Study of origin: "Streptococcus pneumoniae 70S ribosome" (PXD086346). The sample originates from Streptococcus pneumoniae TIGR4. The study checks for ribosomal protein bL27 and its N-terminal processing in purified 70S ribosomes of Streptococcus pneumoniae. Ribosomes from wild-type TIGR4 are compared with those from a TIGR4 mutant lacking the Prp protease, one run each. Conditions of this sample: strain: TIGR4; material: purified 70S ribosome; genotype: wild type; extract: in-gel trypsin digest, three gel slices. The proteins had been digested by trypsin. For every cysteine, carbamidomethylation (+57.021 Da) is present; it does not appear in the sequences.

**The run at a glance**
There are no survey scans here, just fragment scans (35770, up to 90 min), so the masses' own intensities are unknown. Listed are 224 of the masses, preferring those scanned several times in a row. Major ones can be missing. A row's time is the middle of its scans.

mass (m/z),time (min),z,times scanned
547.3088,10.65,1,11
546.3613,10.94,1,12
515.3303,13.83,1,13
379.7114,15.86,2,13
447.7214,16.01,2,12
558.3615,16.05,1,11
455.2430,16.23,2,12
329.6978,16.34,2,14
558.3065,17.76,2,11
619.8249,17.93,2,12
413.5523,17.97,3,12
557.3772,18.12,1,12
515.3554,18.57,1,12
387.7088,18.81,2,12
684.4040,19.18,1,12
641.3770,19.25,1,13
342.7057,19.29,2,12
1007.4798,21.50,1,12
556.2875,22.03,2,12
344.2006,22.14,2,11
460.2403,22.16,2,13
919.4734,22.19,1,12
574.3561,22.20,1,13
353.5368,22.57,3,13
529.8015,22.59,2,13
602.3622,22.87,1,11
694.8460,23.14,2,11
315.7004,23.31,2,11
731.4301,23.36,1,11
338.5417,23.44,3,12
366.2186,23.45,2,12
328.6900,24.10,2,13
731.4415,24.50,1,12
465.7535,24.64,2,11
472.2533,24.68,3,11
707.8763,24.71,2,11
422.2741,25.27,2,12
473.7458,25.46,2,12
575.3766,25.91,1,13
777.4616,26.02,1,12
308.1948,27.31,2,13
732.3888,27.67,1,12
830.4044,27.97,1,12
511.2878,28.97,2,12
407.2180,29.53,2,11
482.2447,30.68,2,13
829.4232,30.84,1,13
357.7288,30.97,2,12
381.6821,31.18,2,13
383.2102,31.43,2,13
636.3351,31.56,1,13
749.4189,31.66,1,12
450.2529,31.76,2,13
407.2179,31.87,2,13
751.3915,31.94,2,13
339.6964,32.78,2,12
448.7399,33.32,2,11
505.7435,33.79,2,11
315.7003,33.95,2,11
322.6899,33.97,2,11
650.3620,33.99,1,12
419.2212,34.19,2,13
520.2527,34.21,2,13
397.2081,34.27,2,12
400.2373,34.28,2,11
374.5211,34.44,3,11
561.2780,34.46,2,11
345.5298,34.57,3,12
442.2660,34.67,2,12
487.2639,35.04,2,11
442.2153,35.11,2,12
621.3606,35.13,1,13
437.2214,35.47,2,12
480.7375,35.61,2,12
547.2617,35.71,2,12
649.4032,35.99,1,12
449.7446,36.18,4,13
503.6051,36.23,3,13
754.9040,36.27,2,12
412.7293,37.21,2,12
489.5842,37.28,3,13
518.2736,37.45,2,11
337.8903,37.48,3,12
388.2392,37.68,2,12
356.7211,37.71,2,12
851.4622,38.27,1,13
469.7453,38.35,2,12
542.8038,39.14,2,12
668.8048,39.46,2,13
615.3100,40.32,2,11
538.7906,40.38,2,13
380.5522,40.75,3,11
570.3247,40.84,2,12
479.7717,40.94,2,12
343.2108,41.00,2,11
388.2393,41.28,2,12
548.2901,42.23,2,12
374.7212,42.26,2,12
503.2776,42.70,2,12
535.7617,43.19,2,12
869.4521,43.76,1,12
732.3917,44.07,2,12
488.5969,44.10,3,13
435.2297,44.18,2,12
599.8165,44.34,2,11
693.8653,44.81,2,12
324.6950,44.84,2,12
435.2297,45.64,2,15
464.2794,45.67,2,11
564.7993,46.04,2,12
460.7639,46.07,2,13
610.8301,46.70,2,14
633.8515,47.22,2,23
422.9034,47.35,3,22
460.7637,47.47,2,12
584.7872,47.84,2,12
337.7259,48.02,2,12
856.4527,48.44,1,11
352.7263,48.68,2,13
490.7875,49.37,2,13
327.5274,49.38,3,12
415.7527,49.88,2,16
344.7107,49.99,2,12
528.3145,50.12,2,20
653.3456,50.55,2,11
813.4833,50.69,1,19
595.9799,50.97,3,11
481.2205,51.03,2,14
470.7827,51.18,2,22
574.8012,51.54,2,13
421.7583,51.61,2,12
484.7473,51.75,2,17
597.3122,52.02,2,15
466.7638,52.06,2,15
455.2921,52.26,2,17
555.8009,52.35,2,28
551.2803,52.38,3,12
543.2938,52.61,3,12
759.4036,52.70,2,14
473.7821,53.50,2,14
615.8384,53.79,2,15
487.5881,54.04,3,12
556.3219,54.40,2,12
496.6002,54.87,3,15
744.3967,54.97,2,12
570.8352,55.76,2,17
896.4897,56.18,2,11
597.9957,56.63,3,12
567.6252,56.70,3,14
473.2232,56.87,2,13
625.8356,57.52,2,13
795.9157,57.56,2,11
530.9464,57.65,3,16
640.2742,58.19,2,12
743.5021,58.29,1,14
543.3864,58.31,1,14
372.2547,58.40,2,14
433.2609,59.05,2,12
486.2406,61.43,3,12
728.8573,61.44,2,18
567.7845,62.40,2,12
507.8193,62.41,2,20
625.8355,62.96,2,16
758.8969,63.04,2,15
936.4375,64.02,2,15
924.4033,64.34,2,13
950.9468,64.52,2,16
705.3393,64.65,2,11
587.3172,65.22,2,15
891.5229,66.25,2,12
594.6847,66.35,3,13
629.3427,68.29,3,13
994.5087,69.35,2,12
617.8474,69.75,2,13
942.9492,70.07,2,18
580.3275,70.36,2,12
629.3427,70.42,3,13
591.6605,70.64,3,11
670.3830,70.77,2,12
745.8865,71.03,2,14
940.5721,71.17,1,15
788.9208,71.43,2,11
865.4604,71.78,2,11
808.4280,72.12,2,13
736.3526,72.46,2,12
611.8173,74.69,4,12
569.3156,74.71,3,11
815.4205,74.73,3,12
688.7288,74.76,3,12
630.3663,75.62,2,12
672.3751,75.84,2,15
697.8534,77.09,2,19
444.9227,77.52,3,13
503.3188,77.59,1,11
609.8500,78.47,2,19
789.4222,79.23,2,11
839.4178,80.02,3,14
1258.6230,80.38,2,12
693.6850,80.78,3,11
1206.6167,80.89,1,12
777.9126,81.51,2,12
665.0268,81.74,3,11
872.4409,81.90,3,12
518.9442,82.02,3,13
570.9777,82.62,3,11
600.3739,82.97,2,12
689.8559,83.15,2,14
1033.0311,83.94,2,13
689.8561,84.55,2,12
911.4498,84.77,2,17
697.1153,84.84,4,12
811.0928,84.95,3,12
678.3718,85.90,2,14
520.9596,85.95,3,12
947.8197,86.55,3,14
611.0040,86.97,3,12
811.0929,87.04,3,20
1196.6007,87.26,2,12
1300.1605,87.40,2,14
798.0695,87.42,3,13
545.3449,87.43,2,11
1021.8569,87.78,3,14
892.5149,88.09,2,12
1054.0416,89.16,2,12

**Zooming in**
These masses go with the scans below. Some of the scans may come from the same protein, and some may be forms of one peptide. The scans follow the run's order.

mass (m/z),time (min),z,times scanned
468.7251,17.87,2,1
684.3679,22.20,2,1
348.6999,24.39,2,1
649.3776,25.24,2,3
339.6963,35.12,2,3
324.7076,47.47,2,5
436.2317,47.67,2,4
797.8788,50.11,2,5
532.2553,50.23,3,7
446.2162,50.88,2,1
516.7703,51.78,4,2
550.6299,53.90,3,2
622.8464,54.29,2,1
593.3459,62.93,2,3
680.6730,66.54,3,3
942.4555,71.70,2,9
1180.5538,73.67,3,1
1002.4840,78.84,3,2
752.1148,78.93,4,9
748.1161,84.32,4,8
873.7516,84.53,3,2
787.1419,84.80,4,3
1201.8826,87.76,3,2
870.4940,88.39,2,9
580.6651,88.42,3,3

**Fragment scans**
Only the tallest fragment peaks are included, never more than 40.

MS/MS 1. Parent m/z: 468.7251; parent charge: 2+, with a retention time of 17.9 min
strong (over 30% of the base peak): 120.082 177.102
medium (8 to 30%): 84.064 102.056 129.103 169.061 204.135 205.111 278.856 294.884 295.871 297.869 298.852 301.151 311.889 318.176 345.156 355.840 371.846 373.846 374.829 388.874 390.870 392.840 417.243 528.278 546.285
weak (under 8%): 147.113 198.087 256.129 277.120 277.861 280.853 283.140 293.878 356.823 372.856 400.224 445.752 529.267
Peak annotations: 147.11 [y(1) +K]; 204.14 [y(2) +G]; 318.18 [y(3) +N]; 417.24 [y(4) +V]; 546.29 [y(5) +E]; 129.10 [y(1)-18]; 301.15 [y(3)-17]; 400.22 [y(4)-17]; 528.28 [y(5)-18]; 529.27 [y(5)-17]; 169.06 [b(2)-18]; 102.06 [a(1)]; 277.12 [FE internal]; 120.08 [immonium F]
Rank 1: EGGFEVNGK (0.99)

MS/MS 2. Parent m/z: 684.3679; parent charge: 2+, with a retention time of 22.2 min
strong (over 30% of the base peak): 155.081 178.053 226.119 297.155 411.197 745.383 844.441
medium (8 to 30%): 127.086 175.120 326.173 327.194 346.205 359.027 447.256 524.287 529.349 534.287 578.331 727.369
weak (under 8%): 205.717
Peak annotations: 346.21 [y(4)]; 447.26 [y(5) +T]; 534.29 [y(6) +S]; 745.38 [y(8) +PN]; 155.08 [b(2) +(+26)-AG]; 226.12 [b(3) +A]; 297.16 [b(4) +A]; 411.20 [b(5) +N]; 524.29 [b(6) +I]; 727.37 [y(8)-18]; 127.09 [a(2)]
Rank 1: (+26)-AGAANIVPNSTGAAK (0.90)

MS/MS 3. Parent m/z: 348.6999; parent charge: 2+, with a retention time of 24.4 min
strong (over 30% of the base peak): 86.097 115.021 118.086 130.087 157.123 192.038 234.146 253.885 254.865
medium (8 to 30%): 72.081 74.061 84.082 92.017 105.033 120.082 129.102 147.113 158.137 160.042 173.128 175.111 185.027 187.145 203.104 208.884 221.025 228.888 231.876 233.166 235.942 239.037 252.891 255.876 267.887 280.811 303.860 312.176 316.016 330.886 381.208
Peak annotations: no assignments
Rank 1: no reliable match

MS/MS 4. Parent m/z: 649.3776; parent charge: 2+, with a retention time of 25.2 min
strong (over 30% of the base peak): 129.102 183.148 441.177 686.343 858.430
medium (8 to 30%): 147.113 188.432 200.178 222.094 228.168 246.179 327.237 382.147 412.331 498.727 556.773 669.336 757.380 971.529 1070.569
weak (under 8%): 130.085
Peak annotations: 147.11 [y(1) +K]; 246.18 [y(2) +V]; 686.34 [y(7)]; 757.38 [y(8) +A]; 858.43 [y(9) +T]; 971.53 [y(10) +I]; 1070.57 [y(11) +V]; 228.17 [b(2) +KV]; 327.24 [b(3) +V]; 129.10 [y(1)-18]; 130.09 [y(1)-17]; 200.18 [a(2)]
Rank 1: KVVITAPGGNDVK (0.99)

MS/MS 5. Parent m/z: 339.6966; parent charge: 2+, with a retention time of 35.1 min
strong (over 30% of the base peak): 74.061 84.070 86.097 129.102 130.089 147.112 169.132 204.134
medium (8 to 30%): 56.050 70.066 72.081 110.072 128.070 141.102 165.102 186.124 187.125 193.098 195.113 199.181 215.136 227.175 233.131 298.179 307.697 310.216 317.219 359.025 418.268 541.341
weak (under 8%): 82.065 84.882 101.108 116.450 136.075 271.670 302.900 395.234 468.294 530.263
Peak annotations: no assignments
Rank 1: not identified

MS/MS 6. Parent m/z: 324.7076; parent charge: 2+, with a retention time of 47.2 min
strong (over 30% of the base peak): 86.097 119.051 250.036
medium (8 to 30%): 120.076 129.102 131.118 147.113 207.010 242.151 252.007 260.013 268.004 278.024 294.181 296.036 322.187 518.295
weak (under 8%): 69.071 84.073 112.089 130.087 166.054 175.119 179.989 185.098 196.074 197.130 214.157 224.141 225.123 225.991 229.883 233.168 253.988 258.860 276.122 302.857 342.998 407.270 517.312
Peak annotations: no assignments
Rank 1: no reliable match

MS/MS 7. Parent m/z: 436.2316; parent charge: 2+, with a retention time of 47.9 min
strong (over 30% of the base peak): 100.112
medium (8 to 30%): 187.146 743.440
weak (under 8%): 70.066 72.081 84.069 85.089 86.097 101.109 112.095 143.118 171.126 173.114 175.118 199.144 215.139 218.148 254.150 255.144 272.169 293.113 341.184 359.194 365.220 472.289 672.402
Peak annotations: 218.15 [y(2) +AK]; 365.22 [y(3) +F]; 215.14 [b(2) +TL]; 187.15 [a(2)]; 86.10 [immonium L/I]
Rank 1: TLEYFAK (0.90)

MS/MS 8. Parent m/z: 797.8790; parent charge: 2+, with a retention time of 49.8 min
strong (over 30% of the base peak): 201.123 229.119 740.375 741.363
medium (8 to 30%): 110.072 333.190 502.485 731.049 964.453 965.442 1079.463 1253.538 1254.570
Peak annotations: 333.19 [y(3) +TGR]; 740.38 [y(6) +PFY]; 964.45 [y(8) +SH]; 1253.54 [y(11) +SSD]; 229.12 [b(2) +VE]; 201.12 [a(2)]; 110.07 [immonium H]
Rank 1: VEISSDSHPFYTGR (0.90)

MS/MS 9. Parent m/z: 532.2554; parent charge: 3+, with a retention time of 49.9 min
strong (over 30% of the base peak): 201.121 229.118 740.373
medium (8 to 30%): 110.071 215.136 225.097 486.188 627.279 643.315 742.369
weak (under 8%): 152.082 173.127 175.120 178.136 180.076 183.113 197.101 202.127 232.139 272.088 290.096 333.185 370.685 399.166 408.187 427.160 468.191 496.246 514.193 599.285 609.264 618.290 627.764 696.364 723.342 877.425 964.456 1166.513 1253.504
The same neutral mass as scan 8, in a different charge state and at about the same time. The peaks in common include scan 8's b(2), y(3), y(6) and y(8).
Peak annotations: 175.12 [y(1) +R]; 232.14 [y(2) +G]; 333.19 [y(3) +T]; 496.25 [y(4) +Y]; 643.32 [y(5) +F]; 740.37 [y(6) +P]; 370.69 [y(6)(2+)]; 877.43 [y(7) +H]; 964.46 [y(8) +S]; 1166.51 [y(10) +SD]; 627.28 [y(11)(2+) +S]; 229.12 [b(2) +VE]; 723.34 [y(6)-17]; 201.12 [a(2)]; 197.10 [SH-28 internal]; 225.10 [SH internal]; 272.09 [SSD-18 internal]; 290.10 [SSD internal]; 408.19 [PFY internal]; 110.07 [immonium H]
Rank 1: VEISSDSHPFYTGR (0.99)

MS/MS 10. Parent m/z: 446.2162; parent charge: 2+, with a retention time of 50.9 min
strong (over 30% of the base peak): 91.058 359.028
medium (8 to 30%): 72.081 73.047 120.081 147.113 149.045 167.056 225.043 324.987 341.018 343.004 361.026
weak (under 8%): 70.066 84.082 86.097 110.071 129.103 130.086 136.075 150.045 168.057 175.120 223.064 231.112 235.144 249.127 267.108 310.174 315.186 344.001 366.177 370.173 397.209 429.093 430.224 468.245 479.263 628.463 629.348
Peak annotations: 147.11 [y(1) +K]; 310.17 [y(2) +Y]; 397.21 [y(3) +S]; 468.25 [y(4) +A]; 129.10 [y(1)-18]; 130.09 [y(1)-17]; 249.13 [a(2)]; 84.08 [immonium K-17]; 120.08 [immonium F]; 136.08 [immonium Y]
Rank 1: EFFASYK (0.90)

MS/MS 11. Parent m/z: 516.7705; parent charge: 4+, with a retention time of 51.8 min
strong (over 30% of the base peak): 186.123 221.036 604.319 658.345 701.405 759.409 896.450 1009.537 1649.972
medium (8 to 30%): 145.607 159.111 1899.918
Peak annotations: 658.35 [y(5)]; 759.41 [y(6) +T]; 896.45 [y(7) +H]; 1009.54 [y(8) +I]
Rank 1: IIESGTPDEIIHTPKEER (0.60); alternatively none of these (0.40)

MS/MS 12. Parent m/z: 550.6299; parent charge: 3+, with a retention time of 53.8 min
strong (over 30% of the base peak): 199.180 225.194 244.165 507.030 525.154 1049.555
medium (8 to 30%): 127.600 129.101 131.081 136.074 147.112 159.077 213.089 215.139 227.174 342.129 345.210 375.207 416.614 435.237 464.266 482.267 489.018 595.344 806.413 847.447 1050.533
Peak annotations: 147.11 [y(1) +K]; 244.17 [y(2) +P]; 345.21 [y(3) +T]; 482.27 [y(4) +H]; 595.34 [y(5) +I]; 1049.56 [y(9)]; 227.17 [b(2) +II]; 129.10 [y(1)-18]; 199.18 [a(2)]; 131.08 [GT-28 internal]; 159.08 [GT internal]; 342.13 [PDE internal]
Rank 1: IIESGTPDEIIHTPK (0.90)

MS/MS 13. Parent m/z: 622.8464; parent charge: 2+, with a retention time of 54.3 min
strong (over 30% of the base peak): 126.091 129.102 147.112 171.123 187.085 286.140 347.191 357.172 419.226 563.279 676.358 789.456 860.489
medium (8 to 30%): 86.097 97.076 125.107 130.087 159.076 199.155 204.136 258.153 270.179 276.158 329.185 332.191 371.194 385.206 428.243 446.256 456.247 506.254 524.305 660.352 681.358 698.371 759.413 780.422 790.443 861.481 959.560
Peak annotations: 147.11 [y(1) +K]; 204.14 [y(2) +G]; 332.19 [y(4) +GA]; 419.23 [y(5) +S]; 506.25 [y(6) +S]; 563.28 [y(7) +G]; 676.36 [y(8) +I]; 789.46 [y(9) +L]; 860.49 [y(10) +A]; 959.56 [y(11) +V]; 286.14 [b(3) +GEV]; 385.21 [b(4) +V]; 456.25 [b(5) +A]; 129.10 [y(1)-18]; 130.09 [y(1)-17]; 159.08 [a(2)]; 86.10 [immonium L/I]
Rank 1: GEVVALIGSSGAGK (0.99)

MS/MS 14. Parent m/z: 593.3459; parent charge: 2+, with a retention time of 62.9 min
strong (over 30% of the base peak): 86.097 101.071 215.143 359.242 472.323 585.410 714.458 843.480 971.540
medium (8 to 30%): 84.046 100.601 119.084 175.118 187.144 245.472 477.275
Peak annotations: 175.12 [y(1) +R]; 359.24 [y(3) +AL]; 472.32 [y(4) +L]; 585.41 [y(5) +I]; 714.46 [y(6) +E]; 843.48 [y(7) +E]; 971.54 [y(8) +Q]; 215.14 [b(2) +IT]; 477.28 [y(8)-18(2+)]; 187.14 [a(2)]; 84.05 [immonium E-18]; 86.10 [immonium L/I]; 101.07 [immonium Q]
Rank 1: ITQEEILALR (0.99)

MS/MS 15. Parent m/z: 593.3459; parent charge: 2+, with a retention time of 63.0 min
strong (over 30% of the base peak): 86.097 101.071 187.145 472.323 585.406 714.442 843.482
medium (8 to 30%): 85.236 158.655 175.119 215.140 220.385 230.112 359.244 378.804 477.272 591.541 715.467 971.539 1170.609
The same precursor as scan 14 and at about the same time. Recurring here: that scan's b(2), y(1), y(3), y(4), y(5), y(6), y(7) and y(8).
Peak annotations: 175.12 [y(1) +R]; 359.24 [y(3) +AL]; 472.32 [y(4) +L]; 585.41 [y(5) +I]; 714.44 [y(6) +E]; 843.48 [y(7) +E]; 971.54 [y(8) +Q]; 215.14 [b(2) +IT]; 477.27 [y(8)-18(2+)]; 187.15 [a(2)]; 230.11 [TQ internal]; 86.10 [immonium L/I]; 101.07 [immonium Q]
Rank 1: ITQEEILALR (0.99)

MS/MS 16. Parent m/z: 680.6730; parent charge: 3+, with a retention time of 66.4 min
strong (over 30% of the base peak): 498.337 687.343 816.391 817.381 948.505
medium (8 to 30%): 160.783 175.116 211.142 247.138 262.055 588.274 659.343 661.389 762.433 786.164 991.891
Peak annotations: 175.12 [y(1) +R]; 498.34 [y(4) +PLI]; 948.51 [y(8)]; 588.27 [b(5)]; 687.34 [b(6) +V]; 816.39 [b(7) +E]; 659.34 [a(6)]; 211.14 [PL internal]
Rank 1: RSNETVEFEGETYPLIR (0.90)

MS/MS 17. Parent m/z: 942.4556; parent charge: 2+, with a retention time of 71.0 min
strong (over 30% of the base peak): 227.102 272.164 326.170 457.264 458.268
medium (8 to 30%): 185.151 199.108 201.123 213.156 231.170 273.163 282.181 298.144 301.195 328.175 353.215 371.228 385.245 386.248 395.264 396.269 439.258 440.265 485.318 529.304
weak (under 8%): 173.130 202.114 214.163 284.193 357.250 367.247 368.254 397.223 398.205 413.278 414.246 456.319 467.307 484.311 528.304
Peak annotations: no assignments
Rank 1: SNETVEFEGETYPLIR (0.60); alternatively none of these (0.40)

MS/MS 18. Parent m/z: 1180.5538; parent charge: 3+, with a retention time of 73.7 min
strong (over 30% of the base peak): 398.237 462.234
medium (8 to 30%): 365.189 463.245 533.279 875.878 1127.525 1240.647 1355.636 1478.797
Peak annotations: 365.19 [y(3) +M(ox)AK]; 462.23 [y(4) +P]; 533.28 [y(5) +A]; 1240.65 [b(11)]; 1355.64 [b(12) +D]
Rank 1: TVVFNTNHDVLDGTETVISGASCTTNCLAPM(ox)AK (0.60); alternatively none of these (0.40)

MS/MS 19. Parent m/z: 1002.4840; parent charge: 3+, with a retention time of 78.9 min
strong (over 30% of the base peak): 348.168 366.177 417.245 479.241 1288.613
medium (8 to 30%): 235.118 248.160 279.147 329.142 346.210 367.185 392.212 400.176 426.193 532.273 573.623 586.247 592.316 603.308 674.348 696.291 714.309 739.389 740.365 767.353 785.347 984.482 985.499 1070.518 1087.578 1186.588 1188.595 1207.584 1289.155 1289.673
Peak annotations: 248.16 [y(2) +TK]; 392.21 [y(4) +GS]; 479.24 [y(5) +S]; 739.39 [y(7) +FL]; 1188.60 [y(11)]; 366.18 [b(3) +DIH]; 1207.58 [b(20)(2+)]; 1070.52 [y(10)-17]; 348.17 [b(3)-18]; 346.21 [VVF internal]
Rank 1: DIHPEYRPVVFM(ox)DTTTGYQFLSGSTK (0.90)

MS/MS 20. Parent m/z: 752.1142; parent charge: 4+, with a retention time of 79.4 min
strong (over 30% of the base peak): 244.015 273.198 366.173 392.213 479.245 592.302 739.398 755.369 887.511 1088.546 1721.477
Same neutral mass as scan 19, at another charge. Recurring here: that scan's b(3), y(4), y(5) and y(7).
Peak annotations: 392.21 [y(4)]; 479.25 [y(5) +S]; 739.40 [y(7) +FL]; 366.17 [b(3) +DIH]
Rank 1: DIHPEYRPVVFM(ox)DTTTGYQFLSGSTK (0.60); alternatively none of these (0.40)

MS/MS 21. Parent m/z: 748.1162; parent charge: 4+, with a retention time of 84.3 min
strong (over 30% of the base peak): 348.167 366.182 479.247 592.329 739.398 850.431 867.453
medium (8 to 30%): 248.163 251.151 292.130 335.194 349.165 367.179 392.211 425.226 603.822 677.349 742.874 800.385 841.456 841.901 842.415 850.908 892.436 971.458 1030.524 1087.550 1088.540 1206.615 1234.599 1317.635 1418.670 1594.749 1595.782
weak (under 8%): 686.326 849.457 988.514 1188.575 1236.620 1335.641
Compared with scan 19, this peptide measures about 15.99 Da lighter. Recurring here: scan 19's b(3), y(2), y(4), y(5), y(7) and y(11).
Peak annotations: 248.16 [y(2) +TK]; 335.19 [y(3) +S]; 392.21 [y(4) +G]; 479.25 [y(5) +S]; 592.33 [y(6) +L]; 739.40 [y(7) +F]; 867.45 [y(8) +Q]; 1030.52 [y(9) +Y]; 1087.55 [y(10) +G]; 1188.58 [y(11) +T]; 366.18 [b(3) +DIH]; 1206.62 [b(10)]; 603.82 [b(10)(2+)]; 677.35 [b(11)(2+) +F]; 742.87 [b(12)(2+) +M]; 800.39 [b(13)(2+) +D]; 850.91 [b(14)(2+) +T]; 849.46 [y(8)-18]; 850.43 [y(8)-17]; 425.23 [y(8)-18(2+)]; 348.17 [b(3)-18]; 841.90 [b(14)-18(2+)]; 892.44 [b(15)-18(2+)]; 971.46 [b(17)-18(2+)]; 251.15 [IH internal]; 292.13 [YQ internal]
Rank 1: DIHPEYRPVVFMDTTTGYQFLSGSTK (0.99)

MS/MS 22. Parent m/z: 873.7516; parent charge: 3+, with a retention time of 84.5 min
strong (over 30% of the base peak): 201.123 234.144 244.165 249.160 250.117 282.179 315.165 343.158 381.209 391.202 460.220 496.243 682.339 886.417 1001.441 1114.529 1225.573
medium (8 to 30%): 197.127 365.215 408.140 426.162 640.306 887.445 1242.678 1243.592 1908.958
Peak annotations: 234.14 [y(2) +SK]; 381.21 [y(3) +F]; 496.24 [y(4) +D]; 682.34 [y(6) +SV]; 886.42 [y(8) +GF]; 1001.44 [y(9) +D]; 1114.53 [y(10) +I]; 201.12 [b(2) +SL]; 315.17 [b(3) +N]; 1225.57 [y(11)-17]; 460.22 [b(4)-18]
Rank 1: SLNYLETPDSGSIQIDGFSVDFSK (0.90)

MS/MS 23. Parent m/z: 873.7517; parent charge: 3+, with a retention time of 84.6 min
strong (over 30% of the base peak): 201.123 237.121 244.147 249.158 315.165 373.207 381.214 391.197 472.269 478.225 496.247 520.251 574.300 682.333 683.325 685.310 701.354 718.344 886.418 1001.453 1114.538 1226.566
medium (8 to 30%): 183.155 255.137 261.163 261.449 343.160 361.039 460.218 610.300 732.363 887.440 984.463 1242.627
Same precursor as scan 22 and at about the same time. Recurring here: scan 22's b(2), b(3), y(3), y(4), y(6), y(8), y(9) and y(10).
Peak annotations: 381.21 [y(3) +FSK]; 496.25 [y(4) +D]; 682.33 [y(6) +SV]; 886.42 [y(8) +GF]; 1001.45 [y(9) +D]; 1114.54 [y(10) +I]; 201.12 [b(2) +SL]; 315.17 [b(3) +N]; 478.23 [b(4) +Y]; 460.22 [b(4)-18]; 391.20 [LNY internal]
Rank 1: SLNYLETPDSGSIQIDGFSVDFSK (0.90)

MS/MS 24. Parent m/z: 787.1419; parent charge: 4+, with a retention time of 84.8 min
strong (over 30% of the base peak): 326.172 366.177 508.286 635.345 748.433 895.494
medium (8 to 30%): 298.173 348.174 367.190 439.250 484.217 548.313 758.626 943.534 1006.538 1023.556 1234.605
Compared with scan 21, the neutral mass is about 156.10 Da heavier. Recurring here: scan 21's b(3). Shifted by that mass: scan 21's y(4) to 548.31 (y(5) here), y(5) to 635.35 (y(6) here), y(6) to 748.43 (y(7) here), y(7) to 895.49 (y(8) here), y(8) to 1023.56 (y(9) here).
Peak annotations: 548.31 [y(5)]; 635.35 [y(6) +S]; 748.43 [y(7) +L]; 895.49 [y(8) +F]; 1023.56 [y(9) +Q]; 366.18 [b(3) +DIH]; 439.25 [y(8)-18(2+)]; 1006.54 [y(9)-17]
Rank 1: DIHPEYRPVVFMDTTTGYQFLSGSTKR (0.60); alternatively none of these (0.40)

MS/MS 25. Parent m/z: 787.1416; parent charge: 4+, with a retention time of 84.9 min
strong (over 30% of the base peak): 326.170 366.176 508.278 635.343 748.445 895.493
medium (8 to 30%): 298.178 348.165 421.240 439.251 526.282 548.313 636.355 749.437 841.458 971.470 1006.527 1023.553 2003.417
Compared with scan 21, this peptide measures about 156.10 Da heavier. Recurring here: scan 21's b(3). Moved by the same mass: that scan's y(4) to 548.31 (y(5) here), y(5) to 635.34 (y(6) here), y(7) to 895.49 (y(8) here), y(8) to 1023.55 (y(9) here).
Peak annotations: 548.31 [y(5)]; 635.34 [y(6) +S]; 895.49 [y(8) +FL]; 1023.55 [y(9) +Q]; 366.18 [b(3) +DIH]; 439.25 [y(8)-18(2+)]; 1006.53 [y(9)-17]; 348.17 [b(3)-18]; 971.47 [b(17)-18(2+)]
Rank 1: DIHPEYRPVVFMDTTTGYQFLSGSTKR (0.60); alternatively none of these (0.40)

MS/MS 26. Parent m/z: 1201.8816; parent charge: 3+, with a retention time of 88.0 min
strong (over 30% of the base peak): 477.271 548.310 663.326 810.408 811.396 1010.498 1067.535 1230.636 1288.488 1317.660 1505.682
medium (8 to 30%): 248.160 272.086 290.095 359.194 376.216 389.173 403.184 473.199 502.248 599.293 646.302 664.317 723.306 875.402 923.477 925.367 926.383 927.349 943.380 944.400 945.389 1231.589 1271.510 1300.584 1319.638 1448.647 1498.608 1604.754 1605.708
Peak annotations: 248.16 [y(2) +TK]; 376.22 [y(3) +Q]; 477.27 [y(4) +T]; 548.31 [y(5) +A]; 663.33 [y(6) +D]; 810.41 [y(7) +F]; 923.48 [y(8) +L]; 1010.50 [y(9) +S]; 1067.54 [y(10) +G]; 1448.65 [y(13) +MSY]; 1505.68 [y(14) +G]; 1604.75 [y(15) +V]; 473.20 [b(5)]; 723.31 [b(7) +SY]; 943.38 [b(9) +GY]; 1288.49 [b(12) +TED]; 1498.61 [b(14) +PI]; 359.19 [y(3)-17]; 646.30 [y(6)-17]; 1300.58 [y(12)-17]; 925.37 [b(9)-18]; 272.09 [SSD-18 internal]; 290.10 [SSD internal]
Rank 1: AASNESYGYTEDPIVSSDIVGMSYGSLFDATQTK (0.99)

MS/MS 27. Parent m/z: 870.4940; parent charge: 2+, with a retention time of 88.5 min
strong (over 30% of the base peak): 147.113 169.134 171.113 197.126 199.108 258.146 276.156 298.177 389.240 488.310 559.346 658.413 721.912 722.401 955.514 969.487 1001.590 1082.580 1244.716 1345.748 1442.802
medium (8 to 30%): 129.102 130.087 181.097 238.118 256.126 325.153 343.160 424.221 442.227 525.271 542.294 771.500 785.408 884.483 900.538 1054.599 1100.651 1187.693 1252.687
Peak annotations: 147.11 [y(1) +K]; 276.16 [y(2) +E]; 389.24 [y(3) +L]; 488.31 [y(4) +V]; 559.35 [y(5) +A]; 658.41 [y(6) +V]; 771.50 [y(7) +L]; 900.54 [y(8) +E]; 1001.59 [y(9) +T]; 1100.65 [y(10) +V]; 1187.69 [y(11) +S]; 1244.72 [y(12) +G]; 1345.75 [y(13) +T]; 1442.80 [y(14) +P]; 721.91 [y(14)(2+)]; 197.13 [b(2) +VP]; 298.18 [b(3) +T]; 969.49 [b(10)]; 1082.58 [b(11) +L]; 1252.69 [b(13) +VA]; 129.10 [y(1)-18]; 130.09 [y(1)-17]; 258.15 [y(2)-18]; 169.13 [a(2)]; 171.11 [VA internal]; 181.10 [PT-18 internal]; 199.11 [PT internal]; 343.16 [PTGS internal]; 442.23 [PTGSV internal]
Rank 1: VPTPTGSVTELVAVLEK (0.99)

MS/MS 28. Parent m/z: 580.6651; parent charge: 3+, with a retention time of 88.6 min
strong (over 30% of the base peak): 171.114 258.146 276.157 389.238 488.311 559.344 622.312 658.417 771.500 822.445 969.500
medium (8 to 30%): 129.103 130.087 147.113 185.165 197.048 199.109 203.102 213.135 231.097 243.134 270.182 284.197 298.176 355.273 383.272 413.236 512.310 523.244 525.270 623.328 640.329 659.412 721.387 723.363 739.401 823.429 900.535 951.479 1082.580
Same neutral mass as scan 27, at another charge and at about the same time. Shared peaks include scan 27's y(1), y(2), y(3), y(4), y(5), y(6), y(7) and y(8).
Peak annotations: 147.11 [y(1) +K]; 276.16 [y(2) +E]; 389.24 [y(3) +L]; 488.31 [y(4) +V]; 559.34 [y(5) +A]; 658.42 [y(6) +V]; 771.50 [y(7) +L]; 900.54 [y(8) +E]; 298.18 [b(3) +VPT]; 640.33 [b(7)]; 739.40 [b(8) +V]; 969.50 [b(10) +TE]; 1082.58 [b(11) +L]; 129.10 [y(1)-18]; 130.09 [y(1)-17]; 258.15 [y(2)-18]; 622.31 [b(7)-18]; 721.39 [b(8)-18]; 822.45 [b(9)-18]; 951.48 [b(10)-18]; 270.18 [a(3)]; 171.11 [VA internal]; 199.11 [PT internal]; 203.10 [TE-28 internal]; 231.10 [TE internal]; 243.13 [EL internal]; 284.20 [LVA internal]
Rank 1: VPTPTGSVTELVAVLEK (0.98)

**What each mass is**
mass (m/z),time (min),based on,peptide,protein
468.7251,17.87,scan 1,EGGFEVNGK,gap
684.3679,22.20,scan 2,(+26)-AGAANIVPNSTGAAK,gap
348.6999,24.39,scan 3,unlabelled,-
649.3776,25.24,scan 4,KVVITAPGGNDVK,gap
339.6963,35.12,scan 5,unlabelled,-
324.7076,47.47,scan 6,unlabelled,-
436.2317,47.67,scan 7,TLEYFAK,gap
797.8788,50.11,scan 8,VEISSDSHPFYTGR,rpmE2
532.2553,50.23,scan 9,VEISSDSHPFYTGR,rpmE2
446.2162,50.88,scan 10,EFFASYK,"Amino acid ABC transporter, ATP-binding protein (A0A0H2UQM8)"
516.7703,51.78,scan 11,IIESGTPDEIIHTPKEER (uncertain),"Amino acid ABC transporter, ATP-binding protein (A0A0H2UQM8), if the peptide is right"
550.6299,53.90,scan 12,IIESGTPDEIIHTPK,"Amino acid ABC transporter, ATP-binding protein (A0A0H2UQM8)"
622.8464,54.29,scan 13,GEVVALIGSSGAGK,"Amino acid ABC transporter, ATP-binding protein (A0A0H2UQM8)"
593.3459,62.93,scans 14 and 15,ITQEEILALR,"Amino acid ABC transporter, ATP-binding protein (A0A0H2UQM8)"
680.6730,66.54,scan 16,RSNETVEFEGETYPLIR,rpmE2
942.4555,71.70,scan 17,SNETVEFEGETYPLIR (uncertain),"rpmE2, if the peptide is right"
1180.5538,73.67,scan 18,TVVFNTNHDVLDGTETVISGASCTTNCLAPM(ox)AK (uncertain),"gap, if the peptide is right"
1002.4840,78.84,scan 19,DIHPEYRPVVFM(ox)DTTTGYQFLSGSTK,rpmE2
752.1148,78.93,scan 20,DIHPEYRPVVFM(ox)DTTTGYQFLSGSTK (uncertain),"rpmE2, if the peptide is right"
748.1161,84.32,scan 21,DIHPEYRPVVFMDTTTGYQFLSGSTK,rpmE2
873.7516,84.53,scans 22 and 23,SLNYLETPDSGSIQIDGFSVDFSK,"Amino acid ABC transporter, ATP-binding protein (A0A0H2UQM8)"
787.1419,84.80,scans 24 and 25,DIHPEYRPVVFMDTTTGYQFLSGSTKR (uncertain),"rpmE2, if the peptide is right"
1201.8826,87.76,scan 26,AASNESYGYTEDPIVSSDIVGMSYGSLFDATQTK,gap
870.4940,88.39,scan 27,VPTPTGSVTELVAVLEK,gap
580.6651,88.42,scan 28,VPTPTGSVTELVAVLEK,gap

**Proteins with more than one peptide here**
- Scans 1, 2, 4, 7, 26, 27 and 28: 6 peptides of Glyceraldehyde-3-phosphate dehydrogenase (gap, A0A0H2US80). These scans cover residues 62-70, 116-128, 201-215, 235-251, 264-297 and 326-332 of its 335 residues. Scan 18 may belong here too.
- Scans 8, 9, 16, 19 and 21: 3 peptides of Large ribosomal subunit protein bL31B (rpmE2, P66200). These scans cover residues 4-60 of its 80 residues. Scans 17, 20, 24 and 25 may belong here too.
- Scans 10, 12, 13, 14, 15, 22 and 23: 5 peptides of Amino acid ABC transporter, ATP-binding protein (SP_1460, A0A0H2UQM8). These scans cover residues 27-40, 46-79, 217-231 and 237-243 of its 247 residues. Scan 11 may belong here too.